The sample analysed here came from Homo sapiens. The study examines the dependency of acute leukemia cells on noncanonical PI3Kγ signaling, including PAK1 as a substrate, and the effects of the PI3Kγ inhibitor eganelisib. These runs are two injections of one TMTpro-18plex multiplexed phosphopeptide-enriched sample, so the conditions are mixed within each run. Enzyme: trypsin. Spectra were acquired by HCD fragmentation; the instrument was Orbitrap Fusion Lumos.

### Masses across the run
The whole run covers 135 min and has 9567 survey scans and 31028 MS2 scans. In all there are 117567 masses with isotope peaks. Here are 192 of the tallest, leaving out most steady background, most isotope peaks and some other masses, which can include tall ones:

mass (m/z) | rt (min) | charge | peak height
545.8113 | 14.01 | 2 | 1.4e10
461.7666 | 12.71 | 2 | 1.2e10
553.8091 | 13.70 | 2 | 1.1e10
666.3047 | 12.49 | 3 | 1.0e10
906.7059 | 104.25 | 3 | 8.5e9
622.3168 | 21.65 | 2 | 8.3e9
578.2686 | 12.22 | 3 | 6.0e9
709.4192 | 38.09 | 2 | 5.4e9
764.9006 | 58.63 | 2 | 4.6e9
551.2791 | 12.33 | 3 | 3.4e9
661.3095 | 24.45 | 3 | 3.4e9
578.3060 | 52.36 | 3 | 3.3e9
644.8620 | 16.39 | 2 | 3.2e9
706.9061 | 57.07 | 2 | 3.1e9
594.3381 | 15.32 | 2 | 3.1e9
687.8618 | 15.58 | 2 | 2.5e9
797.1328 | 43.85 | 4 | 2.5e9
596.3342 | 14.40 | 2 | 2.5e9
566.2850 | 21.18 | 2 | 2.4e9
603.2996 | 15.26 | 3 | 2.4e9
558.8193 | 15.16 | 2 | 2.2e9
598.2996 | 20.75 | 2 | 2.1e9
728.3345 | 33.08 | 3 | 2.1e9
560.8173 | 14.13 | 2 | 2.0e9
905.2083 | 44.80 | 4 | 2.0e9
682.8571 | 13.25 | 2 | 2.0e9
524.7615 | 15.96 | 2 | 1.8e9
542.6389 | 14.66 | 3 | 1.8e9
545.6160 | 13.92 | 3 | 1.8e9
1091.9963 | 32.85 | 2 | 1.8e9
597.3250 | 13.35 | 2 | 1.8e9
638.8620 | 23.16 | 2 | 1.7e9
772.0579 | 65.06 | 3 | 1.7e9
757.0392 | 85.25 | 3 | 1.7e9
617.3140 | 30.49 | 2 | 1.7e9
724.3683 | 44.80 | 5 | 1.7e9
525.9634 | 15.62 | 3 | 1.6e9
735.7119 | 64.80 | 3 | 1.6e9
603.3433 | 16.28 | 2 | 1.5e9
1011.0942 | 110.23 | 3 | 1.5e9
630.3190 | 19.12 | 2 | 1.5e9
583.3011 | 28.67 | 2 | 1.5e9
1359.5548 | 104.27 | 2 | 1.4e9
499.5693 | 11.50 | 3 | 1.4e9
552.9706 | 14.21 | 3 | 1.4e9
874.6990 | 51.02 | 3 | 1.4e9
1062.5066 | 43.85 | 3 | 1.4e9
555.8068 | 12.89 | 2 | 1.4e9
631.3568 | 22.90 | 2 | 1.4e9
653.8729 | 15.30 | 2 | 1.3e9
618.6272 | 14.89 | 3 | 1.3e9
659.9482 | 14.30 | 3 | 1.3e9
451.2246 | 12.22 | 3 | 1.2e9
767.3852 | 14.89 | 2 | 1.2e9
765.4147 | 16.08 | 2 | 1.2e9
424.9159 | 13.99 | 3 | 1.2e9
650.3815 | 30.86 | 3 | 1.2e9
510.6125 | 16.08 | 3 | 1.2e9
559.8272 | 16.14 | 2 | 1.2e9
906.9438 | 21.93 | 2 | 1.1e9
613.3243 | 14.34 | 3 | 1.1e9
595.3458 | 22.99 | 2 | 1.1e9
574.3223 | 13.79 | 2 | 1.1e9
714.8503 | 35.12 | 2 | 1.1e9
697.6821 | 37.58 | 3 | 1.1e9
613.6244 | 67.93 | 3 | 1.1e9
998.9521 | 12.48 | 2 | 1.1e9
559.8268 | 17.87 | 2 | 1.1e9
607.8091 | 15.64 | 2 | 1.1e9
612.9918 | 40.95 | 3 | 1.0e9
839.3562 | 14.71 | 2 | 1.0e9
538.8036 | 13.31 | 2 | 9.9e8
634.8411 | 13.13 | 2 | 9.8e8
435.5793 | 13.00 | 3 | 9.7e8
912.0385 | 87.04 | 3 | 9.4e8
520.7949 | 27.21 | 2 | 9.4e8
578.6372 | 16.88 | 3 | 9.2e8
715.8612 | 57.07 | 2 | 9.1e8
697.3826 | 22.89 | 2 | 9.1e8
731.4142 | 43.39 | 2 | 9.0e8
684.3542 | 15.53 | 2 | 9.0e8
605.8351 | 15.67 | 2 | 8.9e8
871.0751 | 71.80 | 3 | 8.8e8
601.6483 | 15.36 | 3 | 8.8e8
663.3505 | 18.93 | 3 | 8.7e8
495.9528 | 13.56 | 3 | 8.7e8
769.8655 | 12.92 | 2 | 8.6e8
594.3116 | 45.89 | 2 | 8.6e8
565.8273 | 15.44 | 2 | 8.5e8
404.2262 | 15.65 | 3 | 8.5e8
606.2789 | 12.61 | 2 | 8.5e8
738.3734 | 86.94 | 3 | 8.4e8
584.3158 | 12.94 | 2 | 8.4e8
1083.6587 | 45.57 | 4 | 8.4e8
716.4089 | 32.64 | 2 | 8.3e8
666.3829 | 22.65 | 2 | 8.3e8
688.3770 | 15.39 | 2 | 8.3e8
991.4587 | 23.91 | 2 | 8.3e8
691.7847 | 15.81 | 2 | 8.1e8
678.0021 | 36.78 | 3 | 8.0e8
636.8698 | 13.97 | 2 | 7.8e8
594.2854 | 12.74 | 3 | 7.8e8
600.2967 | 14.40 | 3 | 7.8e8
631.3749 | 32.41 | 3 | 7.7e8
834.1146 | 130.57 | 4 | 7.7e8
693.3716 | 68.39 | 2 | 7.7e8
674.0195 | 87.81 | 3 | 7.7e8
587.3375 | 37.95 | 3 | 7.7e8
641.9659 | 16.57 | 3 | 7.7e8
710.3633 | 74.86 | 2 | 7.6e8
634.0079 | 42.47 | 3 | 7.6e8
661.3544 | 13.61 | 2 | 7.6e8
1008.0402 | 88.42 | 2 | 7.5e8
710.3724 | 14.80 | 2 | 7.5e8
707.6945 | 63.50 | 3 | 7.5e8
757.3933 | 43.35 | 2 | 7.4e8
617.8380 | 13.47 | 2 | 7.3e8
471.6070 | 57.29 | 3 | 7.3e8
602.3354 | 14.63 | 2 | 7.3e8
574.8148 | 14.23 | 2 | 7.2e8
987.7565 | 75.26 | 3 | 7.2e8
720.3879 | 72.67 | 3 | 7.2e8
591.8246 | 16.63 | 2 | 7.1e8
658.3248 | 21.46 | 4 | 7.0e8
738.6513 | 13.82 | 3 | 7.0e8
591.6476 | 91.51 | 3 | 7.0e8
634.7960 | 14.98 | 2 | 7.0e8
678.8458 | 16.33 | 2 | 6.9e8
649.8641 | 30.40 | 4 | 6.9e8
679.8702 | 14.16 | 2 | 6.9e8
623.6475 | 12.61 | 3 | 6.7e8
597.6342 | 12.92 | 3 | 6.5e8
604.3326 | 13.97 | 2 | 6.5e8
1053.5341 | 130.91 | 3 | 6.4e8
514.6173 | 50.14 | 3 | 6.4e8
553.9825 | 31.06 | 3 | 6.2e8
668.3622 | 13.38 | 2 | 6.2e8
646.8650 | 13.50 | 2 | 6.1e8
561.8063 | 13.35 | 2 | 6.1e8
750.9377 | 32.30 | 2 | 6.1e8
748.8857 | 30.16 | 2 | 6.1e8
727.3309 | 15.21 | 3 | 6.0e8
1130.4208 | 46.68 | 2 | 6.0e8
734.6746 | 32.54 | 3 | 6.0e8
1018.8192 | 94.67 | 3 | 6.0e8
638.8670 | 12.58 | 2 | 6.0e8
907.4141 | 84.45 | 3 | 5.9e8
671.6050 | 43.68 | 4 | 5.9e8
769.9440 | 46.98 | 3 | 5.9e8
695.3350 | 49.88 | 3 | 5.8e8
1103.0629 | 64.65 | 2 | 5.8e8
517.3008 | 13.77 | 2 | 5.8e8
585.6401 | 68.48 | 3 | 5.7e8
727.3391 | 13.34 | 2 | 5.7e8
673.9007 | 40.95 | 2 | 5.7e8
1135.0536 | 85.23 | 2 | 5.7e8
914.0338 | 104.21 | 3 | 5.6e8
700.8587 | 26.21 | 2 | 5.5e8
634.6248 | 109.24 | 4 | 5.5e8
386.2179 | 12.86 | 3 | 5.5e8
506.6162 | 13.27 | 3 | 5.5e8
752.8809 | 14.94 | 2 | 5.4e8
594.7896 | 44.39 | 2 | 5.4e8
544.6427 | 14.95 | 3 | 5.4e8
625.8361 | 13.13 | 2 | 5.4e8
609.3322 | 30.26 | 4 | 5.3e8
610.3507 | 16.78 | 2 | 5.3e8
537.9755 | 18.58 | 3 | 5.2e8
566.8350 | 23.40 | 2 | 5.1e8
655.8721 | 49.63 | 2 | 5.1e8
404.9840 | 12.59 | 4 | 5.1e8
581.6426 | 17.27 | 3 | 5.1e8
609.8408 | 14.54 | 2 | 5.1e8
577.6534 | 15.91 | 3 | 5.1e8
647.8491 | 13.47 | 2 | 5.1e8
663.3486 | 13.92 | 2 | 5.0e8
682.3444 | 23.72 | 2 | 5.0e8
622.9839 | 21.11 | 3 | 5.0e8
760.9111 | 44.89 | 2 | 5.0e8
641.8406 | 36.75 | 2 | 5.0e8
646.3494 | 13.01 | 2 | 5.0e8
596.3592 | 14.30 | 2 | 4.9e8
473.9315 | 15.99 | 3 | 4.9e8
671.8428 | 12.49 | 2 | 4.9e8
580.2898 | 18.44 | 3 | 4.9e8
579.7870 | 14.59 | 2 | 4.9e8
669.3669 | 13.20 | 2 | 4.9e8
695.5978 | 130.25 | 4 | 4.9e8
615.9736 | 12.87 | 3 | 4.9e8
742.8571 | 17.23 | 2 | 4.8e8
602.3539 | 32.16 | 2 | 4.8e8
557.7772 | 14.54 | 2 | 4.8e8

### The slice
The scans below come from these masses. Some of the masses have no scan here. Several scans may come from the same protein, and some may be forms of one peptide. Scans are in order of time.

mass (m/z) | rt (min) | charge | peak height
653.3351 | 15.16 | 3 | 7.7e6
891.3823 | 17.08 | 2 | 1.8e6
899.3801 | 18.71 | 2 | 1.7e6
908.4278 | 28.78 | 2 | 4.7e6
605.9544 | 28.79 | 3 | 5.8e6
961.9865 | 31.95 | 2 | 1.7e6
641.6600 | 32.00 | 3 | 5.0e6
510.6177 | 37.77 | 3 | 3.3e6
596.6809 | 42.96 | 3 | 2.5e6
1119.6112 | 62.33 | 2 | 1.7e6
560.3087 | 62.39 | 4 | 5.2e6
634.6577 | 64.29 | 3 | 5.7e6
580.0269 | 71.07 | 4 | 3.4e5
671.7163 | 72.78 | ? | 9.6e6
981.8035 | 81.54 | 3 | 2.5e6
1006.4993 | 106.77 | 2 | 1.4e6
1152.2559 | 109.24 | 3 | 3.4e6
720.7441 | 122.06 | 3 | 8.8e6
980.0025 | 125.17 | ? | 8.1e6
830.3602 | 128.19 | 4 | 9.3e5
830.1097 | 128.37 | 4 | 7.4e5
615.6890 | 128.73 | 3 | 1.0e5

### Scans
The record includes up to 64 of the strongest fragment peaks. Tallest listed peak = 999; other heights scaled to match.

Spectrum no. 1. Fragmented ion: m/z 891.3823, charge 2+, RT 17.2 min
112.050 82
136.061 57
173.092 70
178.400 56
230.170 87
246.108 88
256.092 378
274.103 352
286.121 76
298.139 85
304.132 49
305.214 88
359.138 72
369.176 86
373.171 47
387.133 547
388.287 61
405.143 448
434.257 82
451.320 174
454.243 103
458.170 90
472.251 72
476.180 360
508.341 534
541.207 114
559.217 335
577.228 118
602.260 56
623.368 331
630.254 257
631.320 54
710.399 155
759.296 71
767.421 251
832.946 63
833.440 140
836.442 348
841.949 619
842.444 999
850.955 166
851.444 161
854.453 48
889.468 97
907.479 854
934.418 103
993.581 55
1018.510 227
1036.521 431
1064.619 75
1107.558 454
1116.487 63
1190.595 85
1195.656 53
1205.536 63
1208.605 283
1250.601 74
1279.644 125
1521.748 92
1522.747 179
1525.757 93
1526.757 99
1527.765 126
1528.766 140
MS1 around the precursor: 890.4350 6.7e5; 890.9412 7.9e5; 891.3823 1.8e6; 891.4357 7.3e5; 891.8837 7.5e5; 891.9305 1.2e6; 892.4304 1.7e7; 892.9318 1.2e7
Peptide call: [Acetyl]-SGSMATAEAS[Phospho]GSDGK[TMTpro]
Confidence: 0.99
Other possibilities: n/a
From: Cytochrome b5 type B (CYB5B, O43169)
Fragment annotation:
| m/z | ion |
|---|---|
| 451.320 | y1 |
| 508.341 | y2 |
| 623.368 | y3 |
| 710.399 | y4 |
| 767.421 | y5 |
| 934.418 | y6 |
| 1205.536 | y9 |
| 274.103 | b3 |
| 405.143 | b4 |
| 476.180 | b5 |
| 577.228 | b6 |
| 836.442 | y6-H3PO4 |
| 907.479 | y7-H3PO4 |
| 454.243 | y7-H3PO4++ |
| 1036.521 | y8-H3PO4 |
| 1116.487 | y8-H2O |
| 1107.558 | y9-H3PO4 |
| 1208.605 | y10-H3PO4 |
| 1279.644 | y11-H3PO4 |
| 256.092 | b3-H2O |
| 387.133 | b4-H2O |
| 458.170 | b5-H2O |
| 559.217 | b6-H2O |
| 630.254 | b7-H2O |
| 759.296 | b8-H2O |
| 246.108 | a3 |
| 173.092 | int AT |
| 286.121 | int MAT-H2O |
| 304.132 | int MAT |
| 373.171 | int ATAE |
| 305.214 | intact tag |

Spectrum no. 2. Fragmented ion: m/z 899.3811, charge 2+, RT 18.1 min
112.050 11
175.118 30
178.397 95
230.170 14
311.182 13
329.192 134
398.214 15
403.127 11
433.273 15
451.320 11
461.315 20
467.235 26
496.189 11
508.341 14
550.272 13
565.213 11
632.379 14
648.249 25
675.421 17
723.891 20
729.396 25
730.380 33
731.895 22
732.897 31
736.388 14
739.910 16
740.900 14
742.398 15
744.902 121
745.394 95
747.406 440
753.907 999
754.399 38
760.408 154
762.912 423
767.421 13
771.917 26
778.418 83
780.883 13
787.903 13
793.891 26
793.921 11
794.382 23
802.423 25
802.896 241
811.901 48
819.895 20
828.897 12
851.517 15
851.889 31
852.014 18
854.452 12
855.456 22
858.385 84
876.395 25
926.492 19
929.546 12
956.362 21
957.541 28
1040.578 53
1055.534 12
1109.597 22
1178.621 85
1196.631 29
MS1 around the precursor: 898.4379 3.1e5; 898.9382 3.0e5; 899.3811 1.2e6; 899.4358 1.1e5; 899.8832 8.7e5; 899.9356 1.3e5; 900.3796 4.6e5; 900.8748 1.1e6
Peptide call: [Acetyl]-SGSM[Oxidation]AT[Phospho]AEASGSDGK[TMTpro]
Confidence: 0.45
Other possibilities: [Acetyl]-S[Phospho]GSM[Oxidation]ATAEASGSDGK[TMTpro] 0.25; [Acetyl]-SGSM[Oxidation]ATAEAS[Phospho]GSDGK[TMTpro] 0.10; [Acetyl]-SGS[Phospho]M[Oxidation]ATAEASGSDGK[TMTpro] 0.05
The peaks do not settle the modification site.
From: Cytochrome b5 type B (CYB5B, O43169)
Fragment annotation, assuming the first:
| m/z | ion |
|---|---|
| 451.320 | y1 |
| 508.341 | y2 |
| 767.421 | y5 |
| 854.452 | y6 |
| 403.127 | b4-H2O |

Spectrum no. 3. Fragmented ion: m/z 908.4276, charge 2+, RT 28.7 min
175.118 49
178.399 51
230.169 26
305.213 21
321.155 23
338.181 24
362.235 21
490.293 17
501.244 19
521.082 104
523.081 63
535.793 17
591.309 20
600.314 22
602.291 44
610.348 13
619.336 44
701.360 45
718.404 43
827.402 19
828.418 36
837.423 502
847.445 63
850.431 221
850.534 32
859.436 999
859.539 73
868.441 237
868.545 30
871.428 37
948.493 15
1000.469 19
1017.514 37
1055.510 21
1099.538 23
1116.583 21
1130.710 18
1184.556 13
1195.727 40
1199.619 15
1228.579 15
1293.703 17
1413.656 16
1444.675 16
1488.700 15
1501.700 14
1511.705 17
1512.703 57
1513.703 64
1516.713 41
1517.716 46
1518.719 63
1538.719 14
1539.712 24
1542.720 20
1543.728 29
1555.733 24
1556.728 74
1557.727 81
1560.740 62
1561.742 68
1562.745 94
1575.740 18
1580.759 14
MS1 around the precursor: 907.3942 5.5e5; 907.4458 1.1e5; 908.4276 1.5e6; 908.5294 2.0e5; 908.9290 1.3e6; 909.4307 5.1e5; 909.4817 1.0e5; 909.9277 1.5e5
Peptide call: [TMTpro]-GQEVETS[Phospho]VTYYR
Confidence: 0.98
Other possibilities: n/a
From: Cytochrome b5 type B (CYB5B, O43169)
Fragment annotation:
| m/z | ion |
|---|---|
| 175.118 | y1 |
| 338.181 | y2 |
| 501.244 | y3 |
| 602.291 | y4 |
| 701.360 | y5 |
| 362.235 | b1 |
| 490.293 | b2 |
| 619.336 | b3 |
| 718.404 | b4 |
| 847.445 | b5 |
| 948.493 | b6 |
| 321.155 | y2-NH3 |
| 871.428 | y7-H3PO4 |
| 1000.469 | y8-H3PO4 |
| 1099.538 | y9-H3PO4 |
| 1228.579 | y10-H3PO4 |
| 1017.514 | b7-H3PO4 |
| 1116.583 | b8-H3PO4 |
| 859.436 | prec-H3PO4++ |
| 305.213 | intact tag |

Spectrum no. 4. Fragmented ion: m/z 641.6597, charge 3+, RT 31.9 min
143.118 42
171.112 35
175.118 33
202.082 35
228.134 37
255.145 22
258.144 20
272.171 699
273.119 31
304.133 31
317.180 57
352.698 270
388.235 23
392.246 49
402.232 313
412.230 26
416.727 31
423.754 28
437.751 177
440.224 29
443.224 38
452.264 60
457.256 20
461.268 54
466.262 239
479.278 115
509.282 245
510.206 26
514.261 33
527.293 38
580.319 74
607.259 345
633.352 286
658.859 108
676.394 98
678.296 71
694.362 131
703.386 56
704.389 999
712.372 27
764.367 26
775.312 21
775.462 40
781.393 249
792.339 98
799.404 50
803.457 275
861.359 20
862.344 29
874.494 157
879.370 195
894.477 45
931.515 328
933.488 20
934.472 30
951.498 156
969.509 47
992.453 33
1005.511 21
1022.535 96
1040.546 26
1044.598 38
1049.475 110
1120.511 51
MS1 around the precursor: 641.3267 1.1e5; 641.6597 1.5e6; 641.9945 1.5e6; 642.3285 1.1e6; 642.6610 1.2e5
Peptide call: [TMTpro]-SSPGAVAGLSNAPGT[Phospho]PR
Confidence: 0.99
Other possibilities: n/a
From: Single-stranded DNA-binding protein 4 (SSBP4, Q9BWG4)
Fragment annotation:
| m/z | ion |
|---|---|
| 175.118 | y1 |
| 272.171 | y2 |
| 510.206 | y4 |
| 607.259 | y5 |
| 304.133 | y5++ |
| 678.296 | y6 |
| 792.339 | y7 |
| 879.370 | y8 |
| 992.453 | y9 |
| 1049.475 | y10 |
| 1120.511 | y11 |
| 392.246 | b1 |
| 479.278 | b2 |
| 633.352 | b4 |
| 704.389 | b5 |
| 803.457 | b6 |
| 874.494 | b7 |
| 931.515 | b8 |
| 1044.598 | b9 |
| 255.145 | y2-NH3 |
| 412.230 | y4-H3PO4 |
| 509.282 | y5-H3PO4 |
| 580.319 | y6-H3PO4 |
| 694.362 | y7-H3PO4 |
| 775.312 | y7-NH3 |
| 781.393 | y8-H3PO4 |
| 861.359 | y8-H2O |
| 862.344 | y8-NH3 |
| 894.477 | y9-H3PO4 |
| 951.498 | y10-H3PO4 |
| 1022.535 | y11-H3PO4 |
| 461.268 | b2-H2O |
| 676.394 | a5 |
| 775.462 | a6 |
| 143.118 | int AV-CO |
| 171.112 | int AV |
| 202.082 | int SN |
| 228.134 | int GAV |
| 258.144 | int GLS |
| 273.119 | int SNA |

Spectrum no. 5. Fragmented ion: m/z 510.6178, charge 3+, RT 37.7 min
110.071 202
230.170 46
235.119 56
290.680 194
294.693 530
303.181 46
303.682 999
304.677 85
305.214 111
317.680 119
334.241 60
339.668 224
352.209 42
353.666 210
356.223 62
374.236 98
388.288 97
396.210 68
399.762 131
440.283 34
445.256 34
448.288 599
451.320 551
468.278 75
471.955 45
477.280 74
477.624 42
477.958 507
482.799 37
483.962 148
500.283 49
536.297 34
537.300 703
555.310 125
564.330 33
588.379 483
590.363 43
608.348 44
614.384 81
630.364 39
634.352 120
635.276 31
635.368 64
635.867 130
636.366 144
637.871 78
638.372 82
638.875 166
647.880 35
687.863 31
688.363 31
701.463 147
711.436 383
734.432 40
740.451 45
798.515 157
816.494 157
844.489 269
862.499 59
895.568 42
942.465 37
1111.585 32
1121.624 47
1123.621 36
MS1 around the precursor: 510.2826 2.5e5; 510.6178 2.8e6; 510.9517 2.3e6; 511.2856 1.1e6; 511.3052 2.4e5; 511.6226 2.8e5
Peptide call: [TMTpro]-S[Phospho]PHIPYK[TMTpro]
Confidence: 0.90
Other possibilities: n/a
From: Ubiquitin carboxyl-terminal hydrolase 22 (USP22, Q9UPT9)
Fragment annotation:
| m/z | ion |
|---|---|
| 451.320 | y1 |
| 614.384 | y2 |
| 711.436 | y3 |
| 356.223 | y3++ |
| 353.666 | b3++ |
| 608.348 | b3-H3PO4 |
| 304.677 | b3-H3PO4++ |
| 477.958 | prec-H3PO4+++ |
| 445.256 | int PHIP |
| 110.071 | Imm-H |
| 305.214 | intact tag |

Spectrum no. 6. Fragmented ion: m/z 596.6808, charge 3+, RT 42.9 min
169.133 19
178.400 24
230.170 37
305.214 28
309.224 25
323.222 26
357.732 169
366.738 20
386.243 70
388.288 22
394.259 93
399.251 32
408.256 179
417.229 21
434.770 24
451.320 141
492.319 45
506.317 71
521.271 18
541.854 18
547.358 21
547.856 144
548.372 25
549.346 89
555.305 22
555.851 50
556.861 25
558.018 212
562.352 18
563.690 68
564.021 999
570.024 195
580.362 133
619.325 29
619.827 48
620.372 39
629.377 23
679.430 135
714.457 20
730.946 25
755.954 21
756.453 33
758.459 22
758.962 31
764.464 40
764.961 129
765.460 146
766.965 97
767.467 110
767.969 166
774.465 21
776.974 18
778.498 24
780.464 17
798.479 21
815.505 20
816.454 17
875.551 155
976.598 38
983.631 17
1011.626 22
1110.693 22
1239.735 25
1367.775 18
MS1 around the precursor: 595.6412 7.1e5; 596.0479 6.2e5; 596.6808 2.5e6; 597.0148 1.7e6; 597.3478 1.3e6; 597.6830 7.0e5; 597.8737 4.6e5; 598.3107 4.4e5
Peptide call: [TMTpro]-RALS[Phospho]TPVVEK[TMTpro]
Confidence: 0.90
Other possibilities: [TMTpro]-RALST[Phospho]PVVEK[TMTpro] 0.10
The peaks do not settle the modification site.
From: Transcription initiation factor IIE subunit beta (GTF2E2, P29084)
Fragment annotation, assuming the first:
| m/z | ion |
|---|---|
| 451.320 | y1 |
| 580.362 | y2 |
| 679.430 | y3 |
| 778.498 | y4 |
| 875.551 | y5 |
| 976.598 | y6 |
| 323.222 | b3++ |
| 555.305 | b7++ |
| 562.352 | y2-H2O |
| 714.457 | b4-H3PO4 |
| 357.732 | b4-H3PO4++ |
| 815.505 | b5-H3PO4 |
| 408.256 | b5-H3PO4++ |
| 1011.626 | b7-H3PO4 |
| 506.317 | b7-H3PO4++ |
| 1110.693 | b8-H3PO4 |
| 555.851 | b8-H3PO4++ |
| 1239.735 | b9-H3PO4 |
| 620.372 | b9-H3PO4++ |
| 564.021 | prec-H3PO4+++ |
| 305.214 | intact tag |

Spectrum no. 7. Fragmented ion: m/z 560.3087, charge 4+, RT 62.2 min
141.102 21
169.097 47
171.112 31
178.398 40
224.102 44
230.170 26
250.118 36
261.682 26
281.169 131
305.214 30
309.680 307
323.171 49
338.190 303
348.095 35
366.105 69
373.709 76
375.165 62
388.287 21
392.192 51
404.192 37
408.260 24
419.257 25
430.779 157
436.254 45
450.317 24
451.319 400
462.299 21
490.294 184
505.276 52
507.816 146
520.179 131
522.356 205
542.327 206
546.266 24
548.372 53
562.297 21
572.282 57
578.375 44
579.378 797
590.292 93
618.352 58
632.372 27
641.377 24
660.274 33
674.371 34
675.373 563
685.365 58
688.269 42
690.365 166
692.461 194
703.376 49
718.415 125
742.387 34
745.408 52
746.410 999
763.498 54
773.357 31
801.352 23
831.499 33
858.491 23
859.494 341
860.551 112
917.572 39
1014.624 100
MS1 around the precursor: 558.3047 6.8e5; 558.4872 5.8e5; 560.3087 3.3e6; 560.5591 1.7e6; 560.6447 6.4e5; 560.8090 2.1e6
Peptide call: [TMTpro]-GGAAGGALPTS[Phospho]PGPALGAK[TMTpro]
Confidence: 0.95
Other possibilities: n/a
From: Inactive phospholipase C-like protein 2 (PLCL2, Q9UPR0)
Fragment annotation:
| m/z | ion |
|---|---|
| 451.319 | y1 |
| 522.356 | y2 |
| 261.682 | y2++ |
| 579.378 | y3 |
| 692.461 | y4 |
| 763.498 | y5 |
| 860.551 | y6 |
| 430.779 | y6++ |
| 917.572 | y7 |
| 1014.624 | y8 |
| 507.816 | y8++ |
| 690.365 | y11++ |
| 419.257 | b2 |
| 490.294 | b3 |
| 618.352 | b5 |
| 675.373 | b6 |
| 746.410 | b7 |
| 859.494 | b8 |
| 542.327 | y9-H3PO4++ |
| 641.377 | y11-H3PO4++ |
| 462.299 | a3 |
| 718.415 | a7 |
| 831.499 | a8 |
| 141.102 | int PA-CO |
| 169.097 | int PA |
| 171.112 | int LG |
| 323.171 | int PGPA |
| 348.095 | int PTS[Phospho]-H2O |
| 366.105 | int PTS[Phospho] |
| 436.254 | int PGPAL |
| 520.179 | int PTS[Phospho]PG |
| 305.214 | intact tag |

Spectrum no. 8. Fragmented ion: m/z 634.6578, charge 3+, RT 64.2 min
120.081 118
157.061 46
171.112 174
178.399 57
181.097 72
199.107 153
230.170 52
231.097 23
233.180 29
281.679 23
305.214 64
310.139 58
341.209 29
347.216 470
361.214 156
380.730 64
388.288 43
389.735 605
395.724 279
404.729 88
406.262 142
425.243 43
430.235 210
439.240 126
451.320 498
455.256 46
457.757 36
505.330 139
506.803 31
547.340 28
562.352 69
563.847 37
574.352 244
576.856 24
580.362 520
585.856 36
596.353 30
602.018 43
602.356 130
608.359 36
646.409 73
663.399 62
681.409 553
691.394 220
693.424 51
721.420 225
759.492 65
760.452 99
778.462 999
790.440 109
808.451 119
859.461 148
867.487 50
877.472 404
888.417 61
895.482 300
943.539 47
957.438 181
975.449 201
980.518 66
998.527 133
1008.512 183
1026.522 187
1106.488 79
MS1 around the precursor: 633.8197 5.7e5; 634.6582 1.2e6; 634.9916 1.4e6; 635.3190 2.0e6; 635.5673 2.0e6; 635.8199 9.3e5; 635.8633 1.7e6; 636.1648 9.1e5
Peptide call: [TMTpro]-TVS[Phospho]FSSMPTEK[TMTpro]
Confidence: 0.99
Other possibilities: n/a
From: Inactive phospholipase C-like protein 2 (PLCL2, Q9UPR0)
Fragment annotation:
| m/z | ion |
|---|---|
| 451.320 | y1 |
| 580.362 | y2 |
| 681.409 | y3 |
| 341.209 | y3++ |
| 778.462 | y4 |
| 389.735 | y4++ |
| 455.256 | y5++ |
| 406.262 | b1 |
| 505.330 | b2 |
| 562.352 | y2-H2O |
| 281.679 | y2-H2O++ |
| 663.399 | y3-H2O |
| 760.452 | y4-H2O |
| 380.730 | y4-H2O++ |
| 574.352 | b3-H3PO4 |
| 721.420 | b4-H3PO4 |
| 808.451 | b5-H3PO4 |
| 888.417 | b5-H2O |
| 895.482 | b6-H3PO4 |
| 975.449 | b6-H2O |
| 1026.522 | b7-H3PO4 |
| 1106.488 | b7-H2O |
| 171.112 | int PT-CO |
| 181.097 | int PT-H2O |
| 199.107 | int PT |
| 231.097 | int TE |
| 120.081 | Imm-F |
| 305.214 | intact tag |

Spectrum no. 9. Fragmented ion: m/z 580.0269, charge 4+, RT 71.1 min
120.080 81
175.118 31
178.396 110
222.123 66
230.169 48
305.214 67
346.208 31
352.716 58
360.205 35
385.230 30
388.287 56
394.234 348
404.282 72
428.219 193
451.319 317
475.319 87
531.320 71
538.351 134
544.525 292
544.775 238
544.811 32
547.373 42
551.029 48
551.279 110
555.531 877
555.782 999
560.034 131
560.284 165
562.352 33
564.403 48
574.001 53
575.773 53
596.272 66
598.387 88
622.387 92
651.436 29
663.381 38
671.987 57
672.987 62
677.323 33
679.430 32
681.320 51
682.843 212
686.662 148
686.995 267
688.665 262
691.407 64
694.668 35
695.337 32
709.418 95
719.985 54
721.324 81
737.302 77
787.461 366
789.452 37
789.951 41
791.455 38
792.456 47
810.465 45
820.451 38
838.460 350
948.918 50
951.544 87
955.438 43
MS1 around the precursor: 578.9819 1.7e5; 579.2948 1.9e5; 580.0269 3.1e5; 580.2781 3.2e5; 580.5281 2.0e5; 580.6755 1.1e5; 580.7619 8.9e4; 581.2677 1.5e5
Peptide call: unidentified

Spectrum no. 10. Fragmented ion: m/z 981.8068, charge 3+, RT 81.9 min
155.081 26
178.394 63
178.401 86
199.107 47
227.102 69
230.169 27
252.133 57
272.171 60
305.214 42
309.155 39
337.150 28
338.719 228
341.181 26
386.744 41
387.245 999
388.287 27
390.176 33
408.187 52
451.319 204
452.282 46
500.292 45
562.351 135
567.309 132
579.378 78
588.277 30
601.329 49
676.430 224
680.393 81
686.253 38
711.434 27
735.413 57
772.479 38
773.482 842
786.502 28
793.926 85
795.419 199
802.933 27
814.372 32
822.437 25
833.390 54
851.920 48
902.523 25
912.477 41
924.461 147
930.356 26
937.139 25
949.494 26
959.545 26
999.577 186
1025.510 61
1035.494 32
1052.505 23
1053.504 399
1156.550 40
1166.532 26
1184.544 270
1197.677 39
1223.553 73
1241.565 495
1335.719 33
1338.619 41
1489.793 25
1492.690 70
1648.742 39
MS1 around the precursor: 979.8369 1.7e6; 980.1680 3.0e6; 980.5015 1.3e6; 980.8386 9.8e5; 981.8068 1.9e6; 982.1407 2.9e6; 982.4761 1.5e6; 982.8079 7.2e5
Peptide call: [TMTpro]-FDLDEEMGPPGSS[Phospho]PTPEPPQK[TMTpro]
Confidence: 0.80
Other possibilities: [TMTpro]-FDLDEEMGPPGS[Phospho]SPTPEPPQK[TMTpro] 0.15
The peaks do not settle the modification site.
From: Endonuclease 8-like 2 (NEIL2, Q969S2)
Fragment annotation, assuming the first:
| m/z | ion |
|---|---|
| 451.319 | y1 |
| 579.378 | y2 |
| 676.430 | y3 |
| 338.719 | y3++ |
| 773.482 | y4 |
| 387.245 | y4++ |
| 902.523 | y5 |
| 999.577 | y6 |
| 500.292 | y6++ |
| 1197.677 | y8 |
| 851.920 | y13++ |
| 452.282 | b1 |
| 567.309 | b2 |
| 680.393 | b3 |
| 795.419 | b4 |
| 924.461 | b5 |
| 1053.504 | b6 |
| 1184.544 | b7 |
| 1241.565 | b8 |
| 1338.619 | b9 |
| 1492.690 | b11 |
| 562.351 | y2-NH3 |
| 802.933 | y13-H3PO4++ |
| 1035.494 | b6-H2O |
| 1166.532 | b7-H2O |
| 1223.553 | b8-H2O |
| 1648.742 | b13-H3PO4 |
| 1025.510 | a6 |
| 1156.550 | a7 |
| 155.081 | int GP |
| 199.107 | int PT |
| 227.102 | int PE |
| 252.133 | int GPP |
| 309.155 | int GPPG |
| 305.214 | intact tag |

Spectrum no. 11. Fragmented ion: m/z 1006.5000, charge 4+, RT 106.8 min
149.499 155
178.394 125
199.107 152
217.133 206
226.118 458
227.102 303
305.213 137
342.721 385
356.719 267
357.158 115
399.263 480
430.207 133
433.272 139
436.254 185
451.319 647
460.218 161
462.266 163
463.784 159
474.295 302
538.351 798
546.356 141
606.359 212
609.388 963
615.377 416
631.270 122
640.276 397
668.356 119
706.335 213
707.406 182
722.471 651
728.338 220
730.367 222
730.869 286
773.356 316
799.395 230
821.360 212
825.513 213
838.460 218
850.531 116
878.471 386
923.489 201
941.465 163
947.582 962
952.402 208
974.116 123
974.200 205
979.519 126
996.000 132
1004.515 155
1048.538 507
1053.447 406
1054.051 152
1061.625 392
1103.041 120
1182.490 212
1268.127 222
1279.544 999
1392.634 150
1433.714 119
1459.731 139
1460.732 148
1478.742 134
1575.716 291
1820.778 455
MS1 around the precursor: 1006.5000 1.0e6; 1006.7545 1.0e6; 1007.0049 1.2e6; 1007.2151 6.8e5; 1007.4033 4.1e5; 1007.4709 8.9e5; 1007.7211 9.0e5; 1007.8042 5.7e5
Peptide call: [TMTpro]-MGITGNTS[Phospho]PFGQPFSQAGGQPMGATGVNPQLASK[TMTpro] selected as M+1
Confidence: 0.90
Other possibilities: n/a
From: CREB-binding protein (CREBBP, Q92793)
Fragment annotation:
| m/z | ion |
|---|---|
| 451.319 | y1 |
| 538.351 | y2 |
| 609.388 | y3 |
| 722.471 | y4 |
| 850.531 | y5 |
| 947.582 | y6 |
| 474.295 | y6++ |
| 1061.625 | y7 |
| 436.254 | b1 |
| 606.359 | b3 |
| 707.406 | b4 |
| 878.471 | b6 |
| 979.519 | b7 |
| 1575.716 | b12 |
| 1048.538 | b8-H3PO4 |
| 357.158 | int QPM |
| 430.207 | int PFGQ |
| 460.218 | int QPFS |
| 305.213 | intact tag |

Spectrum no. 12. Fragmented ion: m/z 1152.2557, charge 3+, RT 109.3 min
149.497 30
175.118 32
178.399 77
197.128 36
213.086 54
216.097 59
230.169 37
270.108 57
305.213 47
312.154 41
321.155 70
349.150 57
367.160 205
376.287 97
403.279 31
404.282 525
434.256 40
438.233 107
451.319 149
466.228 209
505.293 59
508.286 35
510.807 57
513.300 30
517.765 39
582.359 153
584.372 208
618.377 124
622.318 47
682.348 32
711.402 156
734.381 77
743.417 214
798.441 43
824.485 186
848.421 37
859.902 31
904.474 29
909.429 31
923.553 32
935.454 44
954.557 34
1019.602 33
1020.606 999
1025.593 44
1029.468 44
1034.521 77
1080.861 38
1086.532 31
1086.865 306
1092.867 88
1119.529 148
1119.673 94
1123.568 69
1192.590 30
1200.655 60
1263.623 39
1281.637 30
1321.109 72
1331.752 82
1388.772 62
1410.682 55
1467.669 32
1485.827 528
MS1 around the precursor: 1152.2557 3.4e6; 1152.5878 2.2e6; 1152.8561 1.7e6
Peptide call: [TMTpro]-VPT[Phospho]PSSVASAETNSQQPGPDVPVLEMK[TMTpro] selected as M+1
Confidence: 0.95
Other possibilities: n/a
From: CREB-binding protein (CREBBP, Q92793)
Fragment annotation:
| m/z | ion |
|---|---|
| 451.319 | y1 |
| 582.359 | y2 |
| 711.402 | y3 |
| 824.485 | y4 |
| 923.553 | y5 |
| 1020.606 | y6 |
| 510.807 | y6++ |
| 1119.673 | y7 |
| 1331.752 | y9 |
| 1388.772 | y10 |
| 1485.827 | y11 |
| 743.417 | y11++ |
| 404.282 | b1 |
| 682.348 | b3 |
| 1123.568 | b8 |
| 1281.637 | b10 |
| 1410.682 | b11 |
| 798.441 | y12-H2O++ |
| 584.372 | b3-H3PO4 |
| 848.421 | b5-H2O |
| 935.454 | b6-H2O |
| 954.557 | b7-H3PO4 |
| 1034.521 | b7-H2O |
| 1025.593 | b8-H3PO4 |
| 1192.590 | b9-H2O |
| 1263.623 | b10-H2O |
| 376.287 | a1 |
| 197.128 | int VP |
| 213.086 | int PD |
| 216.097 | int TN |
| 270.108 | int GPD |
| 312.154 | int PDV |
| 367.160 | int PGPD |
| 466.228 | int PGPDV |
| 305.213 | intact tag |

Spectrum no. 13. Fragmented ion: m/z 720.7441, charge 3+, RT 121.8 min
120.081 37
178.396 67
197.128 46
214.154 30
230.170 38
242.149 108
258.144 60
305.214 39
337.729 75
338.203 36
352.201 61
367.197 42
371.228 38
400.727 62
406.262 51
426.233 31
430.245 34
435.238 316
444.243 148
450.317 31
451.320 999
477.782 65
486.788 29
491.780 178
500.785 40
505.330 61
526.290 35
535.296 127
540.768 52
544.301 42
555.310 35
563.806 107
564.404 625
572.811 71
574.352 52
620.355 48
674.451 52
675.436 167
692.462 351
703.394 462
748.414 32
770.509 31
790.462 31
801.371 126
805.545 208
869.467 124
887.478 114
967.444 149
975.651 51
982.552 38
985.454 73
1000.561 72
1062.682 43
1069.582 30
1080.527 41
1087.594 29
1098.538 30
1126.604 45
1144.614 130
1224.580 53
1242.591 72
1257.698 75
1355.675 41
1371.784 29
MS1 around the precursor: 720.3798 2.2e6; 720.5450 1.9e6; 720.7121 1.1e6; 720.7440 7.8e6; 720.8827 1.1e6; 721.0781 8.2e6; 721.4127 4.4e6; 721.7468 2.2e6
Peptide call: [TMTpro]-TVS[Phospho]EPSLSGLLQIK[TMTpro]
Confidence: 0.99
Other possibilities: n/a
From: Methylcytosine dioxygenase TET2 (TET2, Q6N021)
Fragment annotation:
| m/z | ion |
|---|---|
| 451.320 | y1 |
| 564.404 | y2 |
| 692.462 | y3 |
| 805.545 | y4 |
| 975.651 | y6 |
| 1062.682 | y7 |
| 406.262 | b1 |
| 505.330 | b2 |
| 801.371 | b4 |
| 985.454 | b6 |
| 1098.538 | b7 |
| 1242.591 | b9 |
| 1355.675 | b10 |
| 674.451 | y3-H2O |
| 675.436 | y3-NH3 |
| 869.467 | y13-NH3++ |
| 574.352 | b3-H3PO4 |
| 703.394 | b4-H3PO4 |
| 887.478 | b6-H3PO4 |
| 967.444 | b6-H2O |
| 1000.561 | b7-H3PO4 |
| 1080.527 | b7-H2O |
| 1087.594 | b8-H3PO4 |
| 1144.614 | b9-H3PO4 |
| 1224.580 | b9-H2O |
| 1257.698 | b10-H3PO4 |
| 214.154 | int LQ-CO |
| 242.149 | int LQ |
| 258.144 | int LSG |
| 371.228 | int LSGL |
| 555.310 | int PSLSGL |
| 305.214 | intact tag |

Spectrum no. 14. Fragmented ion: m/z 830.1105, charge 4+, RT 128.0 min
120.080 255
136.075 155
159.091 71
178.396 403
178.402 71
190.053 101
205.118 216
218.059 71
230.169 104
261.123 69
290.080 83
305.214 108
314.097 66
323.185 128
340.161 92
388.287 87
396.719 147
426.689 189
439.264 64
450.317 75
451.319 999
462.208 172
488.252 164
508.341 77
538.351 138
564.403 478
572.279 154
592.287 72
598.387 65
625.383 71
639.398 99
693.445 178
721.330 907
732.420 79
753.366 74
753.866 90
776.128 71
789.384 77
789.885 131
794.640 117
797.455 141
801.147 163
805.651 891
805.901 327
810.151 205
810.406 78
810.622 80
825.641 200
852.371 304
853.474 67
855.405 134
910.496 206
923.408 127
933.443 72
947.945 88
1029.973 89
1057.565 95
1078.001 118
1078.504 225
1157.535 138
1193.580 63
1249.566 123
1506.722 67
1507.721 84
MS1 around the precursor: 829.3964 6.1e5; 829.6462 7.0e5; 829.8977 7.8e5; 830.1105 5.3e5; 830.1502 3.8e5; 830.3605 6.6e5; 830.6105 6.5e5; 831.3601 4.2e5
Peptide call: [TMTpro]-DDGEMAAAGTFLHPFPSESYS[Phospho]PGMTMSV selected as M+1
Confidence: 0.30
Other possibilities: [TMTpro]-DDGEMAAAGTFLHPFPSESY[Phospho]SPGMTMSV selected as M+1 0.10; [TMTpro]-DDGEMAAAGT[Phospho]FLHPFPSESYSPGMTMSV selected as M+1 0.05; [TMTpro]-DDGEMAAAGTFLHPFPS[Phospho]ESYSPGMTMSV selected as M+1 0.05
The peaks do not settle the modification site.
From: Single-stranded DNA-binding protein 4 (SSBP4, Q9BWG4), if the peptide is right
Fragment annotation, assuming the first:
| m/z | ion |
|---|---|
| 205.118 | y2 |
| 592.287 | b3 |
| 721.330 | b4 |
| 852.371 | b5 |
| 923.408 | b6 |
| 1249.566 | y24-H3PO4++ |
| 120.080 | Imm-F |
| 136.075 | Imm-Y |
| 305.214 | intact tag |

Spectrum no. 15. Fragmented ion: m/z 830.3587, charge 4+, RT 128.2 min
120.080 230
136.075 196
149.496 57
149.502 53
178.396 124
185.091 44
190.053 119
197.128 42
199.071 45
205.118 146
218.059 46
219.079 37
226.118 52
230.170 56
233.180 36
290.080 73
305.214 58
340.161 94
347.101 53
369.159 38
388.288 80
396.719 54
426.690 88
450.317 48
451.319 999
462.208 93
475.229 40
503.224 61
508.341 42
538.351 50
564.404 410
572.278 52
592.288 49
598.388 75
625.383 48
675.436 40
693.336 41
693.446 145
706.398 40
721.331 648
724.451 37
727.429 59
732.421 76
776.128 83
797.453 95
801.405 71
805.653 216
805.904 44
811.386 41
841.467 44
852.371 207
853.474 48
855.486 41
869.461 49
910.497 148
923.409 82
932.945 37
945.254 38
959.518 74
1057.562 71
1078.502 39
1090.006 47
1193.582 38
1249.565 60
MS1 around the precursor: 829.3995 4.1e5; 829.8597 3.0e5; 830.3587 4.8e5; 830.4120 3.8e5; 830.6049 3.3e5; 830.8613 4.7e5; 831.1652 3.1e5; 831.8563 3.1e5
Peptide call: [TMTpro]-DDGEMAAAGTFLHPFPSESYS[Phospho]PGMTMSV selected as M+2
Confidence: 0.40
Other possibilities: [TMTpro]-DDGEMAAAGTFLHPFPSES[Phospho]YSPGMTMSV selected as M+2 0.05; [TMTpro]-DDGEMAAAGTFLHPFPS[Phospho]ESYSPGMTMSV selected as M+2 0.05; [TMTpro]-DDGEMAAAGTFLHPFPSESY[Phospho]SPGMTMSV selected as M+2 0.05
The peaks do not settle the modification site.
From: Single-stranded DNA-binding protein 4 (SSBP4, Q9BWG4), if the peptide is right
Fragment annotation, assuming the first:
| m/z | ion |
|---|---|
| 205.118 | y2 |
| 592.288 | b3 |
| 721.331 | b4 |
| 852.371 | b5 |
| 923.409 | b6 |
| 932.945 | b15++ |
| 1249.565 | y24-H3PO4++ |
| 693.336 | a4 |
| 120.080 | Imm-F |
| 136.075 | Imm-Y |
| 305.214 | intact tag |

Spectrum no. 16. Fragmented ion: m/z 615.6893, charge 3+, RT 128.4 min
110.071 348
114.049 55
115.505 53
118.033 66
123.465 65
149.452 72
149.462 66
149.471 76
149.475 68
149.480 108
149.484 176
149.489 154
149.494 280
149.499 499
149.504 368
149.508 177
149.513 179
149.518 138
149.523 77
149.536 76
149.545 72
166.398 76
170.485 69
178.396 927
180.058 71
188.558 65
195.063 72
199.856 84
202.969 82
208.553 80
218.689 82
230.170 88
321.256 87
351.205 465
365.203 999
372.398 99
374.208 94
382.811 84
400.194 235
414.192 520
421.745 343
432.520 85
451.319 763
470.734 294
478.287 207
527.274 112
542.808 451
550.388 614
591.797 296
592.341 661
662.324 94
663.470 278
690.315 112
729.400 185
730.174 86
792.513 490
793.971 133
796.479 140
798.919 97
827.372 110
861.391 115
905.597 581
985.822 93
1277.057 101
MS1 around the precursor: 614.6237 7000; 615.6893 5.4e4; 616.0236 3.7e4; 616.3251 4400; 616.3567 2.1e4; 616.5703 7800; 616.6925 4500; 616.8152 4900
Peptide call: [TMTpro]-S[Phospho]FAHILELVK[TMTpro]
Confidence: 0.99
Other possibilities: n/a
From: Jerky protein homolog (JRK, O75564)
Fragment annotation:
| m/z | ion |
|---|---|
| 451.319 | y1 |
| 550.388 | y2 |
| 663.470 | y3 |
| 792.513 | y4 |
| 905.597 | y5 |
| 690.315 | b3 |
| 827.372 | b4 |
| 414.192 | b4++ |
| 470.734 | b5++ |
| 527.274 | b6++ |
| 591.797 | b7++ |
| 592.341 | b3-H3PO4 |
| 729.400 | b4-H3PO4 |
| 365.203 | b4-H3PO4++ |
| 421.745 | b5-H3PO4++ |
| 478.287 | b6-H3PO4++ |
| 542.808 | b7-H3PO4++ |
| 662.324 | a3 |
| 110.071 | Imm-H |

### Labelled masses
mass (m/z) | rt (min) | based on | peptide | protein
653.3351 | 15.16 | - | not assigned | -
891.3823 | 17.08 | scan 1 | [Acetyl]-SGSMATAEAS[Phospho]GSDGK[TMTpro] | CYB5B
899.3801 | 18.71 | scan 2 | [Acetyl]-SGSM[Oxidation]AT[Phospho]AEASGSDGK[TMTpro] (site uncertain) | CYB5B
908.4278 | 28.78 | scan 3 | [TMTpro]-GQEVETS[Phospho]VTYYR | CYB5B
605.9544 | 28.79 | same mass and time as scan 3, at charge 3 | [TMTpro]-GQEVETS[Phospho]VTYYR | CYB5B
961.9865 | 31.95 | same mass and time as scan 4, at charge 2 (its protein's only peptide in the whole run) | [TMTpro]-SSPGAVAGLSNAPGT[Phospho]PR | SSBP4 (rests on one peptide)
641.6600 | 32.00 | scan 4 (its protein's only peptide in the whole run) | [TMTpro]-SSPGAVAGLSNAPGT[Phospho]PR | SSBP4 (rests on one peptide)
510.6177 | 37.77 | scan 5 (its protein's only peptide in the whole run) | [TMTpro]-S[Phospho]PHIPYK[TMTpro] | USP22 (rests on one peptide)
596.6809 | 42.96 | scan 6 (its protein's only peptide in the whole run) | [TMTpro]-RALS[Phospho]TPVVEK[TMTpro] (site uncertain) | GTF2E2 (rests on one peptide)
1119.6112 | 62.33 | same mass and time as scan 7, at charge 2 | [TMTpro]-GGAAGGALPTS[Phospho]PGPALGAK[TMTpro] | PLCL2
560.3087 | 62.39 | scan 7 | [TMTpro]-GGAAGGALPTS[Phospho]PGPALGAK[TMTpro] | PLCL2
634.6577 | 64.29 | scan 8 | [TMTpro]-TVS[Phospho]FSSMPTEK[TMTpro] | PLCL2
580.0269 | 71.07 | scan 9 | not assigned | -
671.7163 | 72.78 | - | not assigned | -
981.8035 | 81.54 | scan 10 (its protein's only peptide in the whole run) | [TMTpro]-FDLDEEMGPPGSS[Phospho]PTPEPPQK[TMTpro] (site uncertain) | NEIL2 (rests on one peptide)
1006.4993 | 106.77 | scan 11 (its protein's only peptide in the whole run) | [TMTpro]-MGITGNTS[Phospho]PFGQPFSQAGGQPMGATGVNPQLASK[TMTpro] selected as M+1 | CREBBP (rests on one peptide)
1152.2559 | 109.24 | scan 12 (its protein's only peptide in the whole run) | [TMTpro]-VPT[Phospho]PSSVASAETNSQQPGPDVPVLEMK[TMTpro] selected as M+1 | CREBBP (rests on one peptide)
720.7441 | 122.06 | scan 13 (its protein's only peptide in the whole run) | [TMTpro]-TVS[Phospho]EPSLSGLLQIK[TMTpro] | TET2 (rests on one peptide)
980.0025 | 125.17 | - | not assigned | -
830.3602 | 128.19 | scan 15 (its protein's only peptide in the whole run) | [TMTpro]-DDGEMAAAGTFLHPFPSESYS[Phospho]PGMTMSV selected as M+2 (only a guess) | SSBP4, if the peptide is right (rests on one peptide)
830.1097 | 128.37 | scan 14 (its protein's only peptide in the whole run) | [TMTpro]-DDGEMAAAGTFLHPFPSESYS[Phospho]PGMTMSV selected as M+1 (only a guess) | SSBP4, if the peptide is right (rests on one peptide)
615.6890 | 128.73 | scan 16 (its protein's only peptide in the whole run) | [TMTpro]-S[Phospho]FAHILELVK[TMTpro] | JRK (rests on one peptide)

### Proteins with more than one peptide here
- Scans 1, 2 and 3: 2 peptides of Cytochrome b5 type B (CYB5B, O43169). These scans cover residues 2-28 of its 150 residues.
- Scans 7 and 8: 2 peptides of Inactive phospholipase C-like protein 2 (PLCL2, Q9UPR0). These scans cover residues 7-25 and 121-131 of its 1127 residues.
- Scans 11 and 12: 2 peptides of CREB-binding protein (CREBBP, Q92793). These scans cover residues 267-300 and 972-998 of its 2442 residues.